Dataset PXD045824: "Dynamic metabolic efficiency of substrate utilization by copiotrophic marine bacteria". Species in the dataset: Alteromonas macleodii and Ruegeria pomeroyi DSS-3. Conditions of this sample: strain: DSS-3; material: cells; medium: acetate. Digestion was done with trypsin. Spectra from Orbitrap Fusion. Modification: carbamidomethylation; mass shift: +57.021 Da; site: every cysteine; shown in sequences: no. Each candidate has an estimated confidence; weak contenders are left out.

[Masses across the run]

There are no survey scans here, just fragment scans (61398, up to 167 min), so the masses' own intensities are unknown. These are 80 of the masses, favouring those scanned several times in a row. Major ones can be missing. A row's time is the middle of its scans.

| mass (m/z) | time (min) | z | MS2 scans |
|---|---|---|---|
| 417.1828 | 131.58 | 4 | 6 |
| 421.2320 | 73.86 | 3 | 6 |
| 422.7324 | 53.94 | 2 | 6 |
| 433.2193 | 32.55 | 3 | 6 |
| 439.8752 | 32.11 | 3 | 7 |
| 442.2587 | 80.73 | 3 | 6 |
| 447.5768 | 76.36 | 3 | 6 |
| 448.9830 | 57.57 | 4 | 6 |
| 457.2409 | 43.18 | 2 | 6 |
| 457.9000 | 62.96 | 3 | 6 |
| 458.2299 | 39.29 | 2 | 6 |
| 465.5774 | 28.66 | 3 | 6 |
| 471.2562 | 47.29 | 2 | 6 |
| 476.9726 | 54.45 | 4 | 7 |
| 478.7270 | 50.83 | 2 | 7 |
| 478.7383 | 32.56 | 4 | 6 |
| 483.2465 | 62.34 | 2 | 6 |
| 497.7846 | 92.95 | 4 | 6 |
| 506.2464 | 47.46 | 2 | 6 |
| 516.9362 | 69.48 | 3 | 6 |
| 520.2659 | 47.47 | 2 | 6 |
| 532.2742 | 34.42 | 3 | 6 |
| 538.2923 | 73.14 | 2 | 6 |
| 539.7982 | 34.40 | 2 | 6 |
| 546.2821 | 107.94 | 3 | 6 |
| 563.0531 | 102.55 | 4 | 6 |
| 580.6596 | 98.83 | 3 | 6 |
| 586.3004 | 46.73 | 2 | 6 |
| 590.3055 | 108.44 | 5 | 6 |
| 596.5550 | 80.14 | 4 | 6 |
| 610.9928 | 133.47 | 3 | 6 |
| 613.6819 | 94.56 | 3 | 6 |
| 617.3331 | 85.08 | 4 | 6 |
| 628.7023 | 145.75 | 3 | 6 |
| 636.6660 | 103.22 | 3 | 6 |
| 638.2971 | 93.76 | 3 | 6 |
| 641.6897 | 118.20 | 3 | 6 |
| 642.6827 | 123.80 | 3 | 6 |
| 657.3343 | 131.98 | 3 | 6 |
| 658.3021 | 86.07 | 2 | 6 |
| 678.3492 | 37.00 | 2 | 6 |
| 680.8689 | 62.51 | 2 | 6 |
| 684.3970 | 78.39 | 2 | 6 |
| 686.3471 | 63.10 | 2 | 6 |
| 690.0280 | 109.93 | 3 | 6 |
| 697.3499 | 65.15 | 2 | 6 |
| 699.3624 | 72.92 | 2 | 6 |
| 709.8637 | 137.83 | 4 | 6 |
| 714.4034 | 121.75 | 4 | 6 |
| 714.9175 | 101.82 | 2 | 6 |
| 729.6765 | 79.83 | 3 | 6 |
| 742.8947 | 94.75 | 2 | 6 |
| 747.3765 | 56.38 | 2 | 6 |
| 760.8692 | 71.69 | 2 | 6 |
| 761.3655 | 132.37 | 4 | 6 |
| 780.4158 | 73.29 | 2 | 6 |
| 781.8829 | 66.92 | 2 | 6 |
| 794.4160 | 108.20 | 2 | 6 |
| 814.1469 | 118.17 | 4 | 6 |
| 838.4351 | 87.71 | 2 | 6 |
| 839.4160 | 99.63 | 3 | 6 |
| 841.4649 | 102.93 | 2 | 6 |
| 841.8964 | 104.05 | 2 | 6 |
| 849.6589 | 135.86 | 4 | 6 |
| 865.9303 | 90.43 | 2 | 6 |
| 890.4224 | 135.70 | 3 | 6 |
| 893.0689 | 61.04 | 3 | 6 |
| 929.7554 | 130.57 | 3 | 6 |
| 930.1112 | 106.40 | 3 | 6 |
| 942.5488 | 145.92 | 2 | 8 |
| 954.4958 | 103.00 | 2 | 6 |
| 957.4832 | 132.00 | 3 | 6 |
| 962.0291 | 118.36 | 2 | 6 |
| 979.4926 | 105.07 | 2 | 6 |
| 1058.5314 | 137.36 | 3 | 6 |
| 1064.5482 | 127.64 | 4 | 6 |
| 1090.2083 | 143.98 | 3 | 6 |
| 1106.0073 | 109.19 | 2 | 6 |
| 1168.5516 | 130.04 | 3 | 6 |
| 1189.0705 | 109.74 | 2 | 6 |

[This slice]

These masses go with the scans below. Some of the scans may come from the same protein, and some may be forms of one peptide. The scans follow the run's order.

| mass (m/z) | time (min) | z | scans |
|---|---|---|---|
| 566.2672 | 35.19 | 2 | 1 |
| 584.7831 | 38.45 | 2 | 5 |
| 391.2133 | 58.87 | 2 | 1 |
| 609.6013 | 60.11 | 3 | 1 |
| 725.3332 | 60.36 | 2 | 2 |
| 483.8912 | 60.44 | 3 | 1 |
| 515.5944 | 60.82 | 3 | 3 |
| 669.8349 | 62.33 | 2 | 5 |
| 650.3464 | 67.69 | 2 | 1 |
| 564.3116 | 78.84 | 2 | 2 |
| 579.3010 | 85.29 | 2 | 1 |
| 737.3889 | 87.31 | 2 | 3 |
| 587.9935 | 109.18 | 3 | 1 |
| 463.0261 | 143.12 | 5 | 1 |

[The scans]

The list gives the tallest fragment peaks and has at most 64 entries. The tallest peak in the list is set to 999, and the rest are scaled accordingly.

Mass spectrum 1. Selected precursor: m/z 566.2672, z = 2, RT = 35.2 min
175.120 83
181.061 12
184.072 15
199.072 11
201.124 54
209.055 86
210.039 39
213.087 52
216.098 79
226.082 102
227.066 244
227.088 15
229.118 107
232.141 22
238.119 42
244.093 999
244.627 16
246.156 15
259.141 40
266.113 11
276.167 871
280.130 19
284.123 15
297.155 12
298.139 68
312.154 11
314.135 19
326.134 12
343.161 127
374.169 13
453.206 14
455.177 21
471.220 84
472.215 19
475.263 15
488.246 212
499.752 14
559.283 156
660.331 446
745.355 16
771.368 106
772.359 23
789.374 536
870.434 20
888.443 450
Assignment: DQVETAPDTR
Reliability: 0.99
Source protein: Adenylate/guanylate cyclase (SPO3650, Q5LMB3)
Fragment matches:
| m/z | ion |
|---|---|
| 244.09 | b2 |
| 276.17 | y2 |
| 789.37 | y7 |
| 888.44 | y8 |
| 660.33 | y6 |
| 227.07 | b2-NH3 |
| 488.25 | y4 |
| 559.28 | y5 |
| 343.16 | b3 |
| 229.12 | internal VE |
| 771.37 | y7-H2O |
| 226.08 | b2-H2O |
| 471.22 | y4-NH3 |
| 175.12 | y1 |
| 216.10 | a2 |
| 201.12 | internal VE-CO |
| 213.09 | internal PD |
| 259.14 | y2-NH3 |
| 455.18 | b4-NH3 |
| 870.43 | y8-H2O |
| 314.14 | internal PDT |
| 284.12 | internal APD |
| 499.75 | y9-H2O 2+ |
| 374.17 | y3-NH3 |
| 326.13 | b3-NH3 |

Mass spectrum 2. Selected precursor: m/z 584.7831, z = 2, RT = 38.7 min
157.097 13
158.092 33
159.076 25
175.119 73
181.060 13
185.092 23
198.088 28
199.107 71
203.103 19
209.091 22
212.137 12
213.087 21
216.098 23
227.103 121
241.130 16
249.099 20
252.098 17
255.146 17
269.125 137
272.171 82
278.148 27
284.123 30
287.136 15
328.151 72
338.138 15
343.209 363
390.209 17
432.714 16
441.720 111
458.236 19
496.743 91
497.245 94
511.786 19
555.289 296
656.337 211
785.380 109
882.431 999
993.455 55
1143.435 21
Assignment: ASQPETPDAPR
Reliability: 0.99
Source protein: Membrane protein, putative (SPO1404, Q5LTL0)
Fragment matches:
| m/z | ion |
|---|---|
| 882.43 | y8 |
| 343.21 | y3 |
| 555.29 | y5 |
| 656.34 | y6 |
| 269.13 | b3-H2O |
| 227.10 | internal PE |
| 441.72 | y8 2+ |
| 785.38 | y7 |
| 497.25 | y9-H2O 2+ M+1 |
| 496.74 | y9-H2O 2+ |
| 272.17 | y2 |
| 175.12 | y1 |
| 328.15 | internal PET |
| 199.11 | internal TP |
| 993.46 | y9-NH3 |
| 158.09 | y1-NH3 |
| 284.12 | internal PDA |
| 198.09 | internal SQ-H2O |
| 278.15 | y5 2+ |
| 159.08 | b2 |
| 216.10 | internal SQ |
| 185.09 | internal PD-CO |
| 209.09 | internal PE-H2O |
| 213.09 | internal PD |
| 458.24 | y4 |
| 255.15 | y2-NH3 |
| 432.71 | y8-H2O 2+ |
| 287.14 | b3 |

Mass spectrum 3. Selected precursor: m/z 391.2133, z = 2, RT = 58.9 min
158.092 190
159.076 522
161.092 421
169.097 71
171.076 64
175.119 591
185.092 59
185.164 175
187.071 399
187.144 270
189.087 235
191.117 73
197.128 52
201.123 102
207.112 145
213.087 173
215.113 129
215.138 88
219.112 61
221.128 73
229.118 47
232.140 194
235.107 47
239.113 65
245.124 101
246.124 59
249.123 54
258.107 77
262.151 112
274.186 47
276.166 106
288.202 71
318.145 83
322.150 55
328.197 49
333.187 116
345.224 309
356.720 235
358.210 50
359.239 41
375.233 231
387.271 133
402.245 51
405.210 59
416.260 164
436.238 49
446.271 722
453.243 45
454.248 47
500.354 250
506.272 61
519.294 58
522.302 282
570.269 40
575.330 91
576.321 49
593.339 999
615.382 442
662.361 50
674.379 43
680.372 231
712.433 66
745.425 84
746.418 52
Assignment: TSFTIGR
Reliability: 0.99
Source protein: Membrane protein, putative (SPO1404, Q5LTL0)
Fragment matches:
| m/z | ion |
|---|---|
| 593.34 | y5 |
| 446.27 | y4 |
| 175.12 | y1 |
| 161.09 | a2 |
| 345.22 | y3 |
| 187.14 | internal TI-CO |
| 189.09 | b2 |
| 680.37 | y6 |
| 232.14 | y2 |
| 158.09 | y1-NH3 |
| 207.11 | internal SF-CO |
| 215.11 | y2-NH3 |
| 575.33 | y5-H2O |
| 215.14 | internal TI |
| 318.15 | b3-H2O |
| 221.13 | internal FT-CO |
| 171.08 | b2-H2O |
| 249.12 | internal FT |
| 197.13 | internal TI-H2O |
| 662.36 | y6-H2O |
| 328.20 | y3-NH3 |
| 235.11 | internal SF |

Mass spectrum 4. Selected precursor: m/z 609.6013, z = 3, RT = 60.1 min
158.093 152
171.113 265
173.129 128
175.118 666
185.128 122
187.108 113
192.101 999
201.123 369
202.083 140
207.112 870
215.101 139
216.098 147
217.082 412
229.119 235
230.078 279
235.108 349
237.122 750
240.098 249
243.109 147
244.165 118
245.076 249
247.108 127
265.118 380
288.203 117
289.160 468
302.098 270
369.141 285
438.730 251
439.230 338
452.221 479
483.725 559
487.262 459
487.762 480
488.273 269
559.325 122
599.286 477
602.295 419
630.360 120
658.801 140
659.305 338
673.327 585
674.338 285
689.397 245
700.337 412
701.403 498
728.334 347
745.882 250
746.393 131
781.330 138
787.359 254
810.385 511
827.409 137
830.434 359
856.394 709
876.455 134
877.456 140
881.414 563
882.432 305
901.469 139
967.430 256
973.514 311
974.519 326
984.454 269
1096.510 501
Assignment: YTDEGYSQAHAYYTR picked at isotope +2
Reliability: 0.99
Source protein: Adenylate/guanylate cyclase (SPO3650, Q5LMB3)
Fragment matches:
| m/z | ion |
|---|---|
| 237.12 | a2 |
| 175.12 | y1 |
| 673.33 | y5 |
| 881.41 | y7 |
| 810.39 | y6 |
| 1096.51 | y9 |
| 602.30 | y4 |
| 265.12 | b2 |
| 439.23 | y3 |
| 659.31 | y11 2+ M+1 |
| 302.10 | internal DEG |
| 158.09 | y1-NH3 |
| 658.80 | y11 2+ |
| 247.11 | b2-H2O |

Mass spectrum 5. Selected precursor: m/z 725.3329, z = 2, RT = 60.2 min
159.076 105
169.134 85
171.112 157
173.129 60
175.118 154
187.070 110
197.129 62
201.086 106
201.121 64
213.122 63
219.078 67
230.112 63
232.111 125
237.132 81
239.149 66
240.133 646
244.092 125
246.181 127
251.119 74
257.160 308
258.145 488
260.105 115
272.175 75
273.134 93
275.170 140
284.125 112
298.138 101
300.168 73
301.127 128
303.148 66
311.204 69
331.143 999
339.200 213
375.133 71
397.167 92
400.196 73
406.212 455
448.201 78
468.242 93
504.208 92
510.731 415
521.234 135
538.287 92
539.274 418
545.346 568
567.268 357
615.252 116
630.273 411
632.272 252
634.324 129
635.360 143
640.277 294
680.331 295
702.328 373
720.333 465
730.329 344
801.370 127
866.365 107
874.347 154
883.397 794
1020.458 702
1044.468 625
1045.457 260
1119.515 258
Assignment: GLCVHYAQDMQK
Reliability: 0.99
Source protein: Lipoprotein, putative (SPO1154, Q5LUA1)
Fragment matches:
| m/z | ion |
|---|---|
| 331.14 | b3 |
| 883.40 | y7 |
| 1020.46 | y8 |
| 1044.47 | b9 |
| 258.15 | y2-NH3 |
| 720.33 | y6 |
| 406.21 | y3 |
| 539.27 | a5 |
| 510.73 | y8 2+ |
| 702.33 | y6-H2O |
| 567.27 | b5 |
| 730.33 | b6 |
| 257.16 | y2-H2O |
| 640.28 | y10 2+ |
| 1119.52 | y9 |
| 632.27 | y5-NH3 |
| 171.11 | b2 |
| 275.17 | y2 |
| 521.23 | y4 |
| 301.13 | internal HY |
| 801.37 | b7 |
| 244.09 | internal QD |
| 232.11 | internal CV-CO |
| 260.11 | internal CV |
| 866.37 | y7-NH3 |
| 273.13 | internal HY-CO |
| 397.17 | internal CVH |
| 504.21 | y4-NH3 |
| 237.13 | internal VH |
| 400.20 | internal VHY |
| 375.13 | internal QDM |
| 303.15 | a3 |

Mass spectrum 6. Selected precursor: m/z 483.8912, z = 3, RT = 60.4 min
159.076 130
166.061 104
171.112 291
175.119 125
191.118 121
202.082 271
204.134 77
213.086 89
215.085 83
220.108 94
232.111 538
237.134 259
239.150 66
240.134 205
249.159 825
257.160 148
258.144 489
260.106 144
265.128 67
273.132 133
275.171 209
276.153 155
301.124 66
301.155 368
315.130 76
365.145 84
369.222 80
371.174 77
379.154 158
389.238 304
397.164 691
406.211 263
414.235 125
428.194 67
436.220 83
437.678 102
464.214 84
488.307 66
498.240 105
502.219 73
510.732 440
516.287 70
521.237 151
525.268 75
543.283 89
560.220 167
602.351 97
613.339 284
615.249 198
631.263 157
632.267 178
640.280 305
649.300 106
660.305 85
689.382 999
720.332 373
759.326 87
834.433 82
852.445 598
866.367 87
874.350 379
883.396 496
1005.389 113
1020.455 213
Same neutral mass as scan 5, in a different charge state and at about the same time. The peaks in common include scan 5's y2, y3, y4, y6, y7, y8, y8 2+ and y10 2+.
Assignment: GLCVHYAQDMQK
Reliability: 0.99
Source protein: Lipoprotein, putative (SPO1154, Q5LUA1)
Fragment matches:
| m/z | ion |
|---|---|
| 397.16 | internal CVH |
| 883.40 | y7 |
| 258.14 | y2-NH3 |
| 510.73 | y8 2+ |
| 720.33 | y6 |
| 640.28 | y10 2+ |
| 171.11 | b2 |
| 406.21 | y3 |
| 1020.46 | y8 |
| 275.17 | y2 |
| 632.27 | y5-NH3 |
| 521.24 | y4 |
| 257.16 | y2-H2O |
| 649.30 | y5 |
| 866.37 | y7-NH3 |
| 315.13 | internal AQD |
| 502.22 | y8-NH3 2+ |
Looks chimeric with: IYSNVLEK [z=2] - y2 276.15, y3 389.24, y4 488.31, y5 602.35, y6 689.38, y7 852.45

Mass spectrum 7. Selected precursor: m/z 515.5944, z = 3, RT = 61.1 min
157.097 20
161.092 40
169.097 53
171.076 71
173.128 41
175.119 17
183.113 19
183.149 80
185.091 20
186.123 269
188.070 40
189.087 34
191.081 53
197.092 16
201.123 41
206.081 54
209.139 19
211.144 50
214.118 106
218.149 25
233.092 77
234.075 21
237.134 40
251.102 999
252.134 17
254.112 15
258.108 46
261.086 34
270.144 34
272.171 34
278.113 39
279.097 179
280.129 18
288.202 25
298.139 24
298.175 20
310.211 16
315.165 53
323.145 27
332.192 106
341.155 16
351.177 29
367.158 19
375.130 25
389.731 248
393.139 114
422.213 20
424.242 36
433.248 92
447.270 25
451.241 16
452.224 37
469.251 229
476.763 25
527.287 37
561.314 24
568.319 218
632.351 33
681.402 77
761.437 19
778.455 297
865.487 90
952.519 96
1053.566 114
Assignment: DYNVTSSPIVHNAK
Reliability: 0.99
Source protein: Lipoprotein, putative (SPO1154, Q5LUA1)
Fragment matches:
| m/z | ion |
|---|---|
| 251.10 | a2 |
| 778.46 | y7 |
| 186.12 | internal NV-CO |
| 389.73 | y7 2+ |
| 469.25 | y4 |
| 568.32 | y5 |
| 279.10 | b2 |
| 393.14 | b3 |
| 1053.57 | y10 |
| 332.19 | y3 |
| 214.12 | internal NV |
| 952.52 | y9 |
| 433.25 | y8 2+ |
| 865.49 | y8 |
| 183.15 | internal PI-CO |
| 681.40 | y6 |
| 171.08 | internal TS-H2O |
| 315.17 | y3-NH3 |
| 211.14 | internal PI |
| 201.12 | y2-NH3 |
| 237.13 | internal VH |
| 161.09 | internal TS-CO |
| 278.11 | internal YN |
| 527.29 | y10 2+ |
| 452.22 | y4-NH3 |
| 424.24 | y8-H2O 2+ |
| 189.09 | internal TS |
| 261.09 | b2-H2O |
| 632.35 | internal PIVHNA |
| 351.18 | internal VHN |
| 323.15 | internal HNA |
| 375.13 | b3-H2O |
| 447.27 | internal PIVH |
| 218.15 | y2 |
| 476.76 | y9 2+ |
| 561.31 | internal PIVHN |
| 422.21 | internal VHNA |
| 157.10 | internal SP-CO |
| 185.09 | internal SP |
| 298.18 | internal SPI |
| 209.14 | internal VH-CO |
| 310.21 | internal PIV |
| 451.24 | y4-H2O |

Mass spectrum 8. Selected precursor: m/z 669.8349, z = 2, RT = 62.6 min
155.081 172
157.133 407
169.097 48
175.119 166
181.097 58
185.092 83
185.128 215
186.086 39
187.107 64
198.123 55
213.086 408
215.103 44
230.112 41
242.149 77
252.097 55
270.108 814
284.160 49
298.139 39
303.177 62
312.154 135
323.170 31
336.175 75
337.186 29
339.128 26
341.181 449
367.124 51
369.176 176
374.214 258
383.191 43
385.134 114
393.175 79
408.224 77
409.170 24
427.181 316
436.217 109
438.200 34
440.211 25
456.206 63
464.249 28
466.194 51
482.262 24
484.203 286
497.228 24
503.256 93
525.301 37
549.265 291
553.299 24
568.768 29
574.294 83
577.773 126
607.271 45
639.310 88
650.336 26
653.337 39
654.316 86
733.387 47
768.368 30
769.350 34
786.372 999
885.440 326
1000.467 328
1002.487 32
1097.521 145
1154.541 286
Assignment: ALGPDVDPAEAQR
Reliability: 0.99
Source protein: Lipoprotein, putative (SPO1154, Q5LUA1)
Fragment matches:
| m/z | ion |
|---|---|
| 786.37 | y7 |
| 270.11 | internal GPD |
| 213.09 | internal PD |
| 157.13 | a2 |
| 1000.47 | y9 |
| 885.44 | y8 |
| 427.18 | internal PDVD |
| 549.27 | y10 2+ |
| 1154.54 | y11 |
| 374.21 | y3 |
| 185.13 | b2 |
| 369.18 | internal GPDV |
| 155.08 | internal GP |
| 175.12 | y1 |
| 1097.52 | y10 |
| 312.15 | internal PDV |
| 577.77 | y11 2+ |
| 436.22 | b5-H2O |
| 503.26 | y4 |
| 654.32 | y6-NH3 |
| 185.09 | internal PD-CO |
| 574.29 | y5 |
| 242.15 | b3 |
| 336.18 | y6 2+ |
| 187.11 | internal DV-CO |
| 303.18 | y2 |
| 169.10 | internal PA |
| 215.10 | internal DV |
| 383.19 | internal LGPD |
| 653.34 | y6-H2O |
| 298.14 | internal PAE |
| 525.30 | a6 |
| 769.35 | y7-NH3 |
| 768.37 | y7-H2O |
| 568.77 | y11-H2O 2+ |
| 553.30 | b6 |

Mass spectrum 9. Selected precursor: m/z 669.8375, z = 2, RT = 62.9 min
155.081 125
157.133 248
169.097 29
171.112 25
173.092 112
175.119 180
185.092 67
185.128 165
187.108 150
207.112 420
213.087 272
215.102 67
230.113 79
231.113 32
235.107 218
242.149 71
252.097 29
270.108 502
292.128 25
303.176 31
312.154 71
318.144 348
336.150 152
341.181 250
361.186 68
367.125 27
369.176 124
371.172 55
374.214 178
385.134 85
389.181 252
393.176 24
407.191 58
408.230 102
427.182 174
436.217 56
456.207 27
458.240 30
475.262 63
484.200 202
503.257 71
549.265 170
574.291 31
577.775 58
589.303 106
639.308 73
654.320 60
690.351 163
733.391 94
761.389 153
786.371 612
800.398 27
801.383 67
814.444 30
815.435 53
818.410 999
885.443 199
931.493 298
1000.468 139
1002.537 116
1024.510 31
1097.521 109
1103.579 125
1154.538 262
Same precursor as scan 8 and at about the same time. Recurring here: that scan's y5, y7, y8, y9, y10, y10 2+, y11 and y11 2+.
Assignment: ALGPDVDPAEAQR
Reliability: 0.99
Source protein: Lipoprotein, putative (SPO1154, Q5LUA1)
Fragment matches:
| m/z | ion |
|---|---|
| 818.41 | b9-H2O |
| 786.37 | y7 |
| 270.11 | internal GPD |
| 1154.54 | y11 |
| 157.13 | a2 |
| 885.44 | y8 |
| 175.12 | y1 |
| 374.21 | y3 |
| 427.18 | internal PDVD |
| 549.27 | y10 2+ |
| 185.13 | b2 |
| 1000.47 | y9 |
| 369.18 | internal GPDV |
| 1097.52 | y10 |
| 242.15 | b3 |
| 312.15 | internal PDV |
| 503.26 | y4 |
| 654.32 | y6-NH3 |
| 577.78 | y11 2+ |
| 436.22 | b5-H2O |
| 303.18 | y2 |
| 574.29 | y5 |
Looks chimeric with: SFTALGATNTQAR [z=2] - b2 235.11, b4 407.19, y4 475.26, y5 589.30, y6 690.35, y7 761.39, y9 931.49, y10 1002.54, y11 1103.58

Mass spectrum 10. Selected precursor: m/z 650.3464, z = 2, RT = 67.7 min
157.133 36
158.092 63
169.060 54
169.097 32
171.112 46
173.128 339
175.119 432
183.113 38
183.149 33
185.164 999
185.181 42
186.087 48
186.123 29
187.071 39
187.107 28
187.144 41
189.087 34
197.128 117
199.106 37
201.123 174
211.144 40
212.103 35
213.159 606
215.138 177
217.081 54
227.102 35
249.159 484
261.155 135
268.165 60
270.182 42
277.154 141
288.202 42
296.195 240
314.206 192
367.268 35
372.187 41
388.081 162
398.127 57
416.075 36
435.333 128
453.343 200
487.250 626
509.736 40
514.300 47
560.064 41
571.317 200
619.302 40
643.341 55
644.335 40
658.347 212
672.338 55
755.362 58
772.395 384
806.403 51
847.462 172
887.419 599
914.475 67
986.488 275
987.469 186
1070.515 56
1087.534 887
Assignment: VITVDNSGPLER
Reliability: 0.99
Source protein: Ribose 1,5-bisphosphate phosphokinase PhnN (phnN, Q5LW68)
Fragment matches:
| m/z | ion |
|---|---|
| 185.16 | a2 |
| 1087.53 | y10 |
| 213.16 | b2 |
| 887.42 | y8 |
| 175.12 | y1 |
| 772.40 | y7 |
| 173.13 | internal TV-CO |
| 986.49 | y9 |
| 296.20 | b3-H2O |
| 658.35 | y6 |
| 571.32 | y5 |
| 314.21 | b3 |
| 215.14 | internal IT |
| 201.12 | internal TV |
| 197.13 | internal IT-H2O |
| 158.09 | y1-NH3 |
| 268.17 | internal GPL |
| 755.36 | y7-NH3 |
| 1070.52 | y10-NH3 |
| 514.30 | y4 |
| 187.14 | internal IT-CO |
| 211.14 | internal PL |
| 183.11 | internal TV-H2O |
| 183.15 | internal PL-CO |

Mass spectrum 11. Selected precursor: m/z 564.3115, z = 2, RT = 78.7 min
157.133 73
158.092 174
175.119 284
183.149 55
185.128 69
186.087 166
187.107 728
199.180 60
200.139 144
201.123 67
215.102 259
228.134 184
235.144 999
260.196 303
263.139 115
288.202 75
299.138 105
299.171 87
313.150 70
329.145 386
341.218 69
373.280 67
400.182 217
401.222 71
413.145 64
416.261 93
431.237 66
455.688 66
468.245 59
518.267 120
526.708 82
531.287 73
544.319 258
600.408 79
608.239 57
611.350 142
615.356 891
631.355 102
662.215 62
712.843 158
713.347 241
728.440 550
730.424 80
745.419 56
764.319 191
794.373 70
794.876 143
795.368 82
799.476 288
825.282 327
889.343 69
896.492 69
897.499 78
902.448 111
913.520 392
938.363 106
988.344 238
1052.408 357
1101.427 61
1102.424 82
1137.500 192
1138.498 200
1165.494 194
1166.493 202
Assignment: DVNALAQQLR
Reliability: 0.99
Source protein: Lipoprotein, putative (SPO1154, Q5LUA1)
Fragment matches:
| m/z | ion |
|---|---|
| 615.36 | y5 |
| 187.11 | a2 |
| 728.44 | y6 |
| 913.52 | y8 |
| 329.15 | b3 |
| 799.48 | y7 |
| 175.12 | y1 |
| 215.10 | b2 |
| 544.32 | y4 |
| 400.18 | b4 |
| 158.09 | y1-NH3 |
| 186.09 | internal NA |
| 416.26 | y3 |
| 299.17 | internal NAL |
| 897.50 | y8-NH3 M+1 |
| 288.20 | y2 |
| 157.13 | internal AL-CO |
| 185.13 | internal AL |
| 896.49 | y8-NH3 |

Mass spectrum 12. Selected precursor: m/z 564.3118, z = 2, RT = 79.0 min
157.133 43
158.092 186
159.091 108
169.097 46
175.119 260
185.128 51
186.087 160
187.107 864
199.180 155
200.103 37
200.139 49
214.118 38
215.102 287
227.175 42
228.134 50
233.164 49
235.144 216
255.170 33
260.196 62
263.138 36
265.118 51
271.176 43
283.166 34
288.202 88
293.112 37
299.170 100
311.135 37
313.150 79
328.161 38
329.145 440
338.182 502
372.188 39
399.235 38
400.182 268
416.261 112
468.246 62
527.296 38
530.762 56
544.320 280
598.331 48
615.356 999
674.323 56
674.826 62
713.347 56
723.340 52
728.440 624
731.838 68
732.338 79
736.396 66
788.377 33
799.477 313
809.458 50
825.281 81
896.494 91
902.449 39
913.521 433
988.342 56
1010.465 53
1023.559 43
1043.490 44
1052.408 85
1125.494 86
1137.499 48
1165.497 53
Same precursor as scan 11 and at about the same time. The peaks in common include that scan's y1, y2, y3, y4, y5, y6, y7 and y8.
Assignment: DVNALAQQLR
Reliability: 0.99
Source protein: Lipoprotein, putative (SPO1154, Q5LUA1)
Fragment matches:
| m/z | ion |
|---|---|
| 615.36 | y5 |
| 187.11 | a2 |
| 728.44 | y6 |
| 329.15 | b3 |
| 913.52 | y8 |
| 799.48 | y7 |
| 215.10 | b2 |
| 544.32 | y4 |
| 400.18 | b4 |
| 175.12 | y1 |
| 158.09 | y1-NH3 |
| 186.09 | internal NA |
| 416.26 | y3 |
| 299.17 | internal NAL |
| 896.49 | y8-NH3 |
| 288.20 | y2 |
| 185.13 | internal AL |
| 598.33 | y5-NH3 |
| 157.13 | internal AL-CO |
| 271.18 | y2-NH3 |
| 372.19 | a4 |
| 214.12 | internal VN |
| 328.16 | internal AQQ |
| 527.30 | y4-NH3 |
| 399.24 | y3-NH3 |
| 311.14 | b3-H2O |
| 200.10 | internal AQ |

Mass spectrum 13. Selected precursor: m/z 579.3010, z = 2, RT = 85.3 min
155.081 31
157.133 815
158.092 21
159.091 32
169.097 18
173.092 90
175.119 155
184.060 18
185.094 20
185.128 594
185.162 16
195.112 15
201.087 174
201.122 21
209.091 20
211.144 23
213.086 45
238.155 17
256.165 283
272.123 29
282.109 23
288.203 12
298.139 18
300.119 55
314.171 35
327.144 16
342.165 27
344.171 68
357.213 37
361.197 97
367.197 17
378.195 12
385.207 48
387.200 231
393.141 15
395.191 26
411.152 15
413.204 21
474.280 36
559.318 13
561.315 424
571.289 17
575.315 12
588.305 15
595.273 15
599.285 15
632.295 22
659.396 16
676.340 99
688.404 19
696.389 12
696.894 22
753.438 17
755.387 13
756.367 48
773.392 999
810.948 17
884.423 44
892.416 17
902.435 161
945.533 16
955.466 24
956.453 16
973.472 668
Assignment: AIAEPDSIWR
Reliability: 0.99
Source protein: Lipoprotein, putative (SPO1154, Q5LUA1)
Fragment matches:
| m/z | ion |
|---|---|
| 773.39 | y6 |
| 157.13 | a2 |
| 973.47 | y8 |
| 185.13 | b2 |
| 561.32 | y4 |
| 256.17 | b3 |
| 387.20 | y6 2+ |
| 201.09 | internal AE |
| 902.44 | y7 |
| 175.12 | y1 |
| 676.34 | y5 |
| 361.20 | y2 |
| 173.09 | internal AE-CO |
| 344.17 | y2-NH3 |
| 300.12 | internal PDS |
| 385.21 | b4 |
| 756.37 | y6-NH3 |
| 213.09 | internal PD |
| 884.42 | y7-H2O |
| 357.21 | a4 |
| 474.28 | y3 |
| 314.17 | internal IAE |
| 159.09 | Imm-W |
| 955.47 | y8-H2O |
| 282.11 | internal PDS-H2O |
| 201.12 | internal SI |
| 413.20 | internal PDSI |
| 158.09 | y1-NH3 |
| 298.14 | internal AEP |
| 367.20 | b4-H2O |
| 238.16 | b3-H2O |
| 956.45 | y8-NH3 |
| 599.29 | internal PDSIW |
| 755.39 | y6-H2O |
| 378.20 | y6-H2O 2+ |

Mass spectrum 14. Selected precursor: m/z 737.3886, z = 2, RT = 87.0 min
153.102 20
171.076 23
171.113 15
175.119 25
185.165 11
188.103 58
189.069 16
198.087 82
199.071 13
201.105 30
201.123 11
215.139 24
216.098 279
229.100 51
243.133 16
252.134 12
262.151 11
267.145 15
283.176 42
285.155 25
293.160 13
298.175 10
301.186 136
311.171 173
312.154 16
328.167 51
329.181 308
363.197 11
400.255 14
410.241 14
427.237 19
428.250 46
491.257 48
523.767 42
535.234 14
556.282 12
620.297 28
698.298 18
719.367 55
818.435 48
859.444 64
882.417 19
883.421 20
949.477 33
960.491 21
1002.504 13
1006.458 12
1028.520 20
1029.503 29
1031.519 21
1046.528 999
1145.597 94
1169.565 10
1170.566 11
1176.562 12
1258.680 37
Assignment: LESLATPGGICISR
Reliability: 0.90
Source protein: Adenylate/guanylate cyclase (SPO3650, Q5LMB3)
Fragment matches:
| m/z | ion |
|---|---|
| 859.44 | y8 |
| 175.12 | y1 |
| 215.14 | a2 |
| 1031.52 | y10 |
| 960.49 | y9 |
| 243.13 | b2 |
| 312.15 | b3-H2O |
| 262.15 | y2 |

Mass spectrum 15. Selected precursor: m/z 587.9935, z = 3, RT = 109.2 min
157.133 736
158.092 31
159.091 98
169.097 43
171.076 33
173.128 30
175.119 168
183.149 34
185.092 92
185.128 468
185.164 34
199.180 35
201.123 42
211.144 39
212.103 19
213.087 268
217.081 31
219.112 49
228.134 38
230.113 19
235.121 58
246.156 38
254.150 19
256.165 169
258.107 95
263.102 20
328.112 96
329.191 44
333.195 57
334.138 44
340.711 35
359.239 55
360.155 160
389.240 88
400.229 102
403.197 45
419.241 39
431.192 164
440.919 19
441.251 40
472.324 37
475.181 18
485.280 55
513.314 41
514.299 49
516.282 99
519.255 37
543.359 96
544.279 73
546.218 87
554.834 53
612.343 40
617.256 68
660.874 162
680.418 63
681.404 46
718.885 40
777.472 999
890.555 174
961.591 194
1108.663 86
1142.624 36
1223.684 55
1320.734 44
Assignment: AIAADPDFALPHALLAR
Reliability: 0.99
Source protein: Adenylate/guanylate cyclase (SPO3650, Q5LMB3)
Fragment matches:
| m/z | ion |
|---|---|
| 777.47 | y7 |
| 157.13 | a2 |
| 185.13 | b2 |
| 213.09 | internal DP |
| 961.59 | y9 |
| 890.56 | y8 |
| 256.17 | b3 |
| 175.12 | y1 |
| 431.19 | internal PDFA |
| 660.87 | y12 2+ |
| 360.16 | internal PDF |
| 328.11 | internal DPD |
| 543.36 | y5 |
| 258.11 | internal AAD |
| 185.09 | internal DP-CO |
| 389.24 | y7 2+ |
| 1108.66 | y10 |
| 544.28 | internal PDFAL |
| 680.42 | y6 |
| 1223.68 | y11 |
| 359.24 | y3 |
| 554.83 | y10 2+ |
| 219.11 | internal FA |
| 334.14 | internal DFA |
| 1320.73 | y12 |
| 612.34 | y11 2+ |
| 211.14 | internal LP |
| 419.24 | internal ALPH |
| 246.16 | y2 |
| 472.32 | y4 |
| 340.71 | y6 2+ |
| 183.15 | internal LP-CO |
| 158.09 | y1-NH3 |
| 263.10 | internal DF |
| 475.18 | internal DPDF |

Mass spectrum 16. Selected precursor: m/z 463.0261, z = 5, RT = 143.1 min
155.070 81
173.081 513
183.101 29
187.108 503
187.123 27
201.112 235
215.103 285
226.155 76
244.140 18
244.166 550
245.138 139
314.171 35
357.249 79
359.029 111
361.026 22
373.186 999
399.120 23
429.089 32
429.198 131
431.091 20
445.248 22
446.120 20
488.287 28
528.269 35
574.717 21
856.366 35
Assignment: no reliable match

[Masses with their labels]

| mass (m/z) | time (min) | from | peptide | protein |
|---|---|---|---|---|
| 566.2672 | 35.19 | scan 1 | DQVETAPDTR | Adenylate/guanylate cyclase (Q5LMB3) |
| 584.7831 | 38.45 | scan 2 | ASQPETPDAPR | Membrane protein, putative (Q5LTL0) |
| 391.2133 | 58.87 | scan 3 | TSFTIGR | Membrane protein, putative (Q5LTL0) |
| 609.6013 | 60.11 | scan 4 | YTDEGYSQAHAYYTR picked at isotope +2 | Adenylate/guanylate cyclase (Q5LMB3) |
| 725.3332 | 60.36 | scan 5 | GLCVHYAQDMQK | Lipoprotein, putative (Q5LUA1) |
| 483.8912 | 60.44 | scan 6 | GLCVHYAQDMQK | Lipoprotein, putative (Q5LUA1) |
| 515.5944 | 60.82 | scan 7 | DYNVTSSPIVHNAK | Lipoprotein, putative (Q5LUA1) |
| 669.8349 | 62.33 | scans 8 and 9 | ALGPDVDPAEAQR | Lipoprotein, putative (Q5LUA1) |
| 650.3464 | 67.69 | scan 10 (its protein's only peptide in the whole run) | VITVDNSGPLER | phnN (rests on one peptide) |
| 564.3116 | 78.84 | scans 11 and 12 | DVNALAQQLR | Lipoprotein, putative (Q5LUA1) |
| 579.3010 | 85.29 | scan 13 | AIAEPDSIWR | Lipoprotein, putative (Q5LUA1) |
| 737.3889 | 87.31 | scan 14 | LESLATPGGICISR | Adenylate/guanylate cyclase (Q5LMB3) |
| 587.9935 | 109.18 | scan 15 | AIAADPDFALPHALLAR | Adenylate/guanylate cyclase (Q5LMB3) |
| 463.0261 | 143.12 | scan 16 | unlabelled | - |

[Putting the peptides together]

- Scans 1, 4, 14 and 15: 4 peptides of Adenylate/guanylate cyclase (SPO3650, Q5LMB3). These scans cover residues 82-91, 121-134 and 344-375 of its 590 residues.
- Scans 2 and 3: 2 peptides of Membrane protein, putative (SPO1404, Q5LTL0). These scans cover residues 179-189 and 392-398 of its 408 residues.
- Scans 5, 6, 7, 8, 9, 11, 12 and 13: 5 peptides of Lipoprotein, putative (SPO1154, Q5LUA1). These scans cover residues 29-51, 66-79, 88-99 and 114-123 of its 186 residues.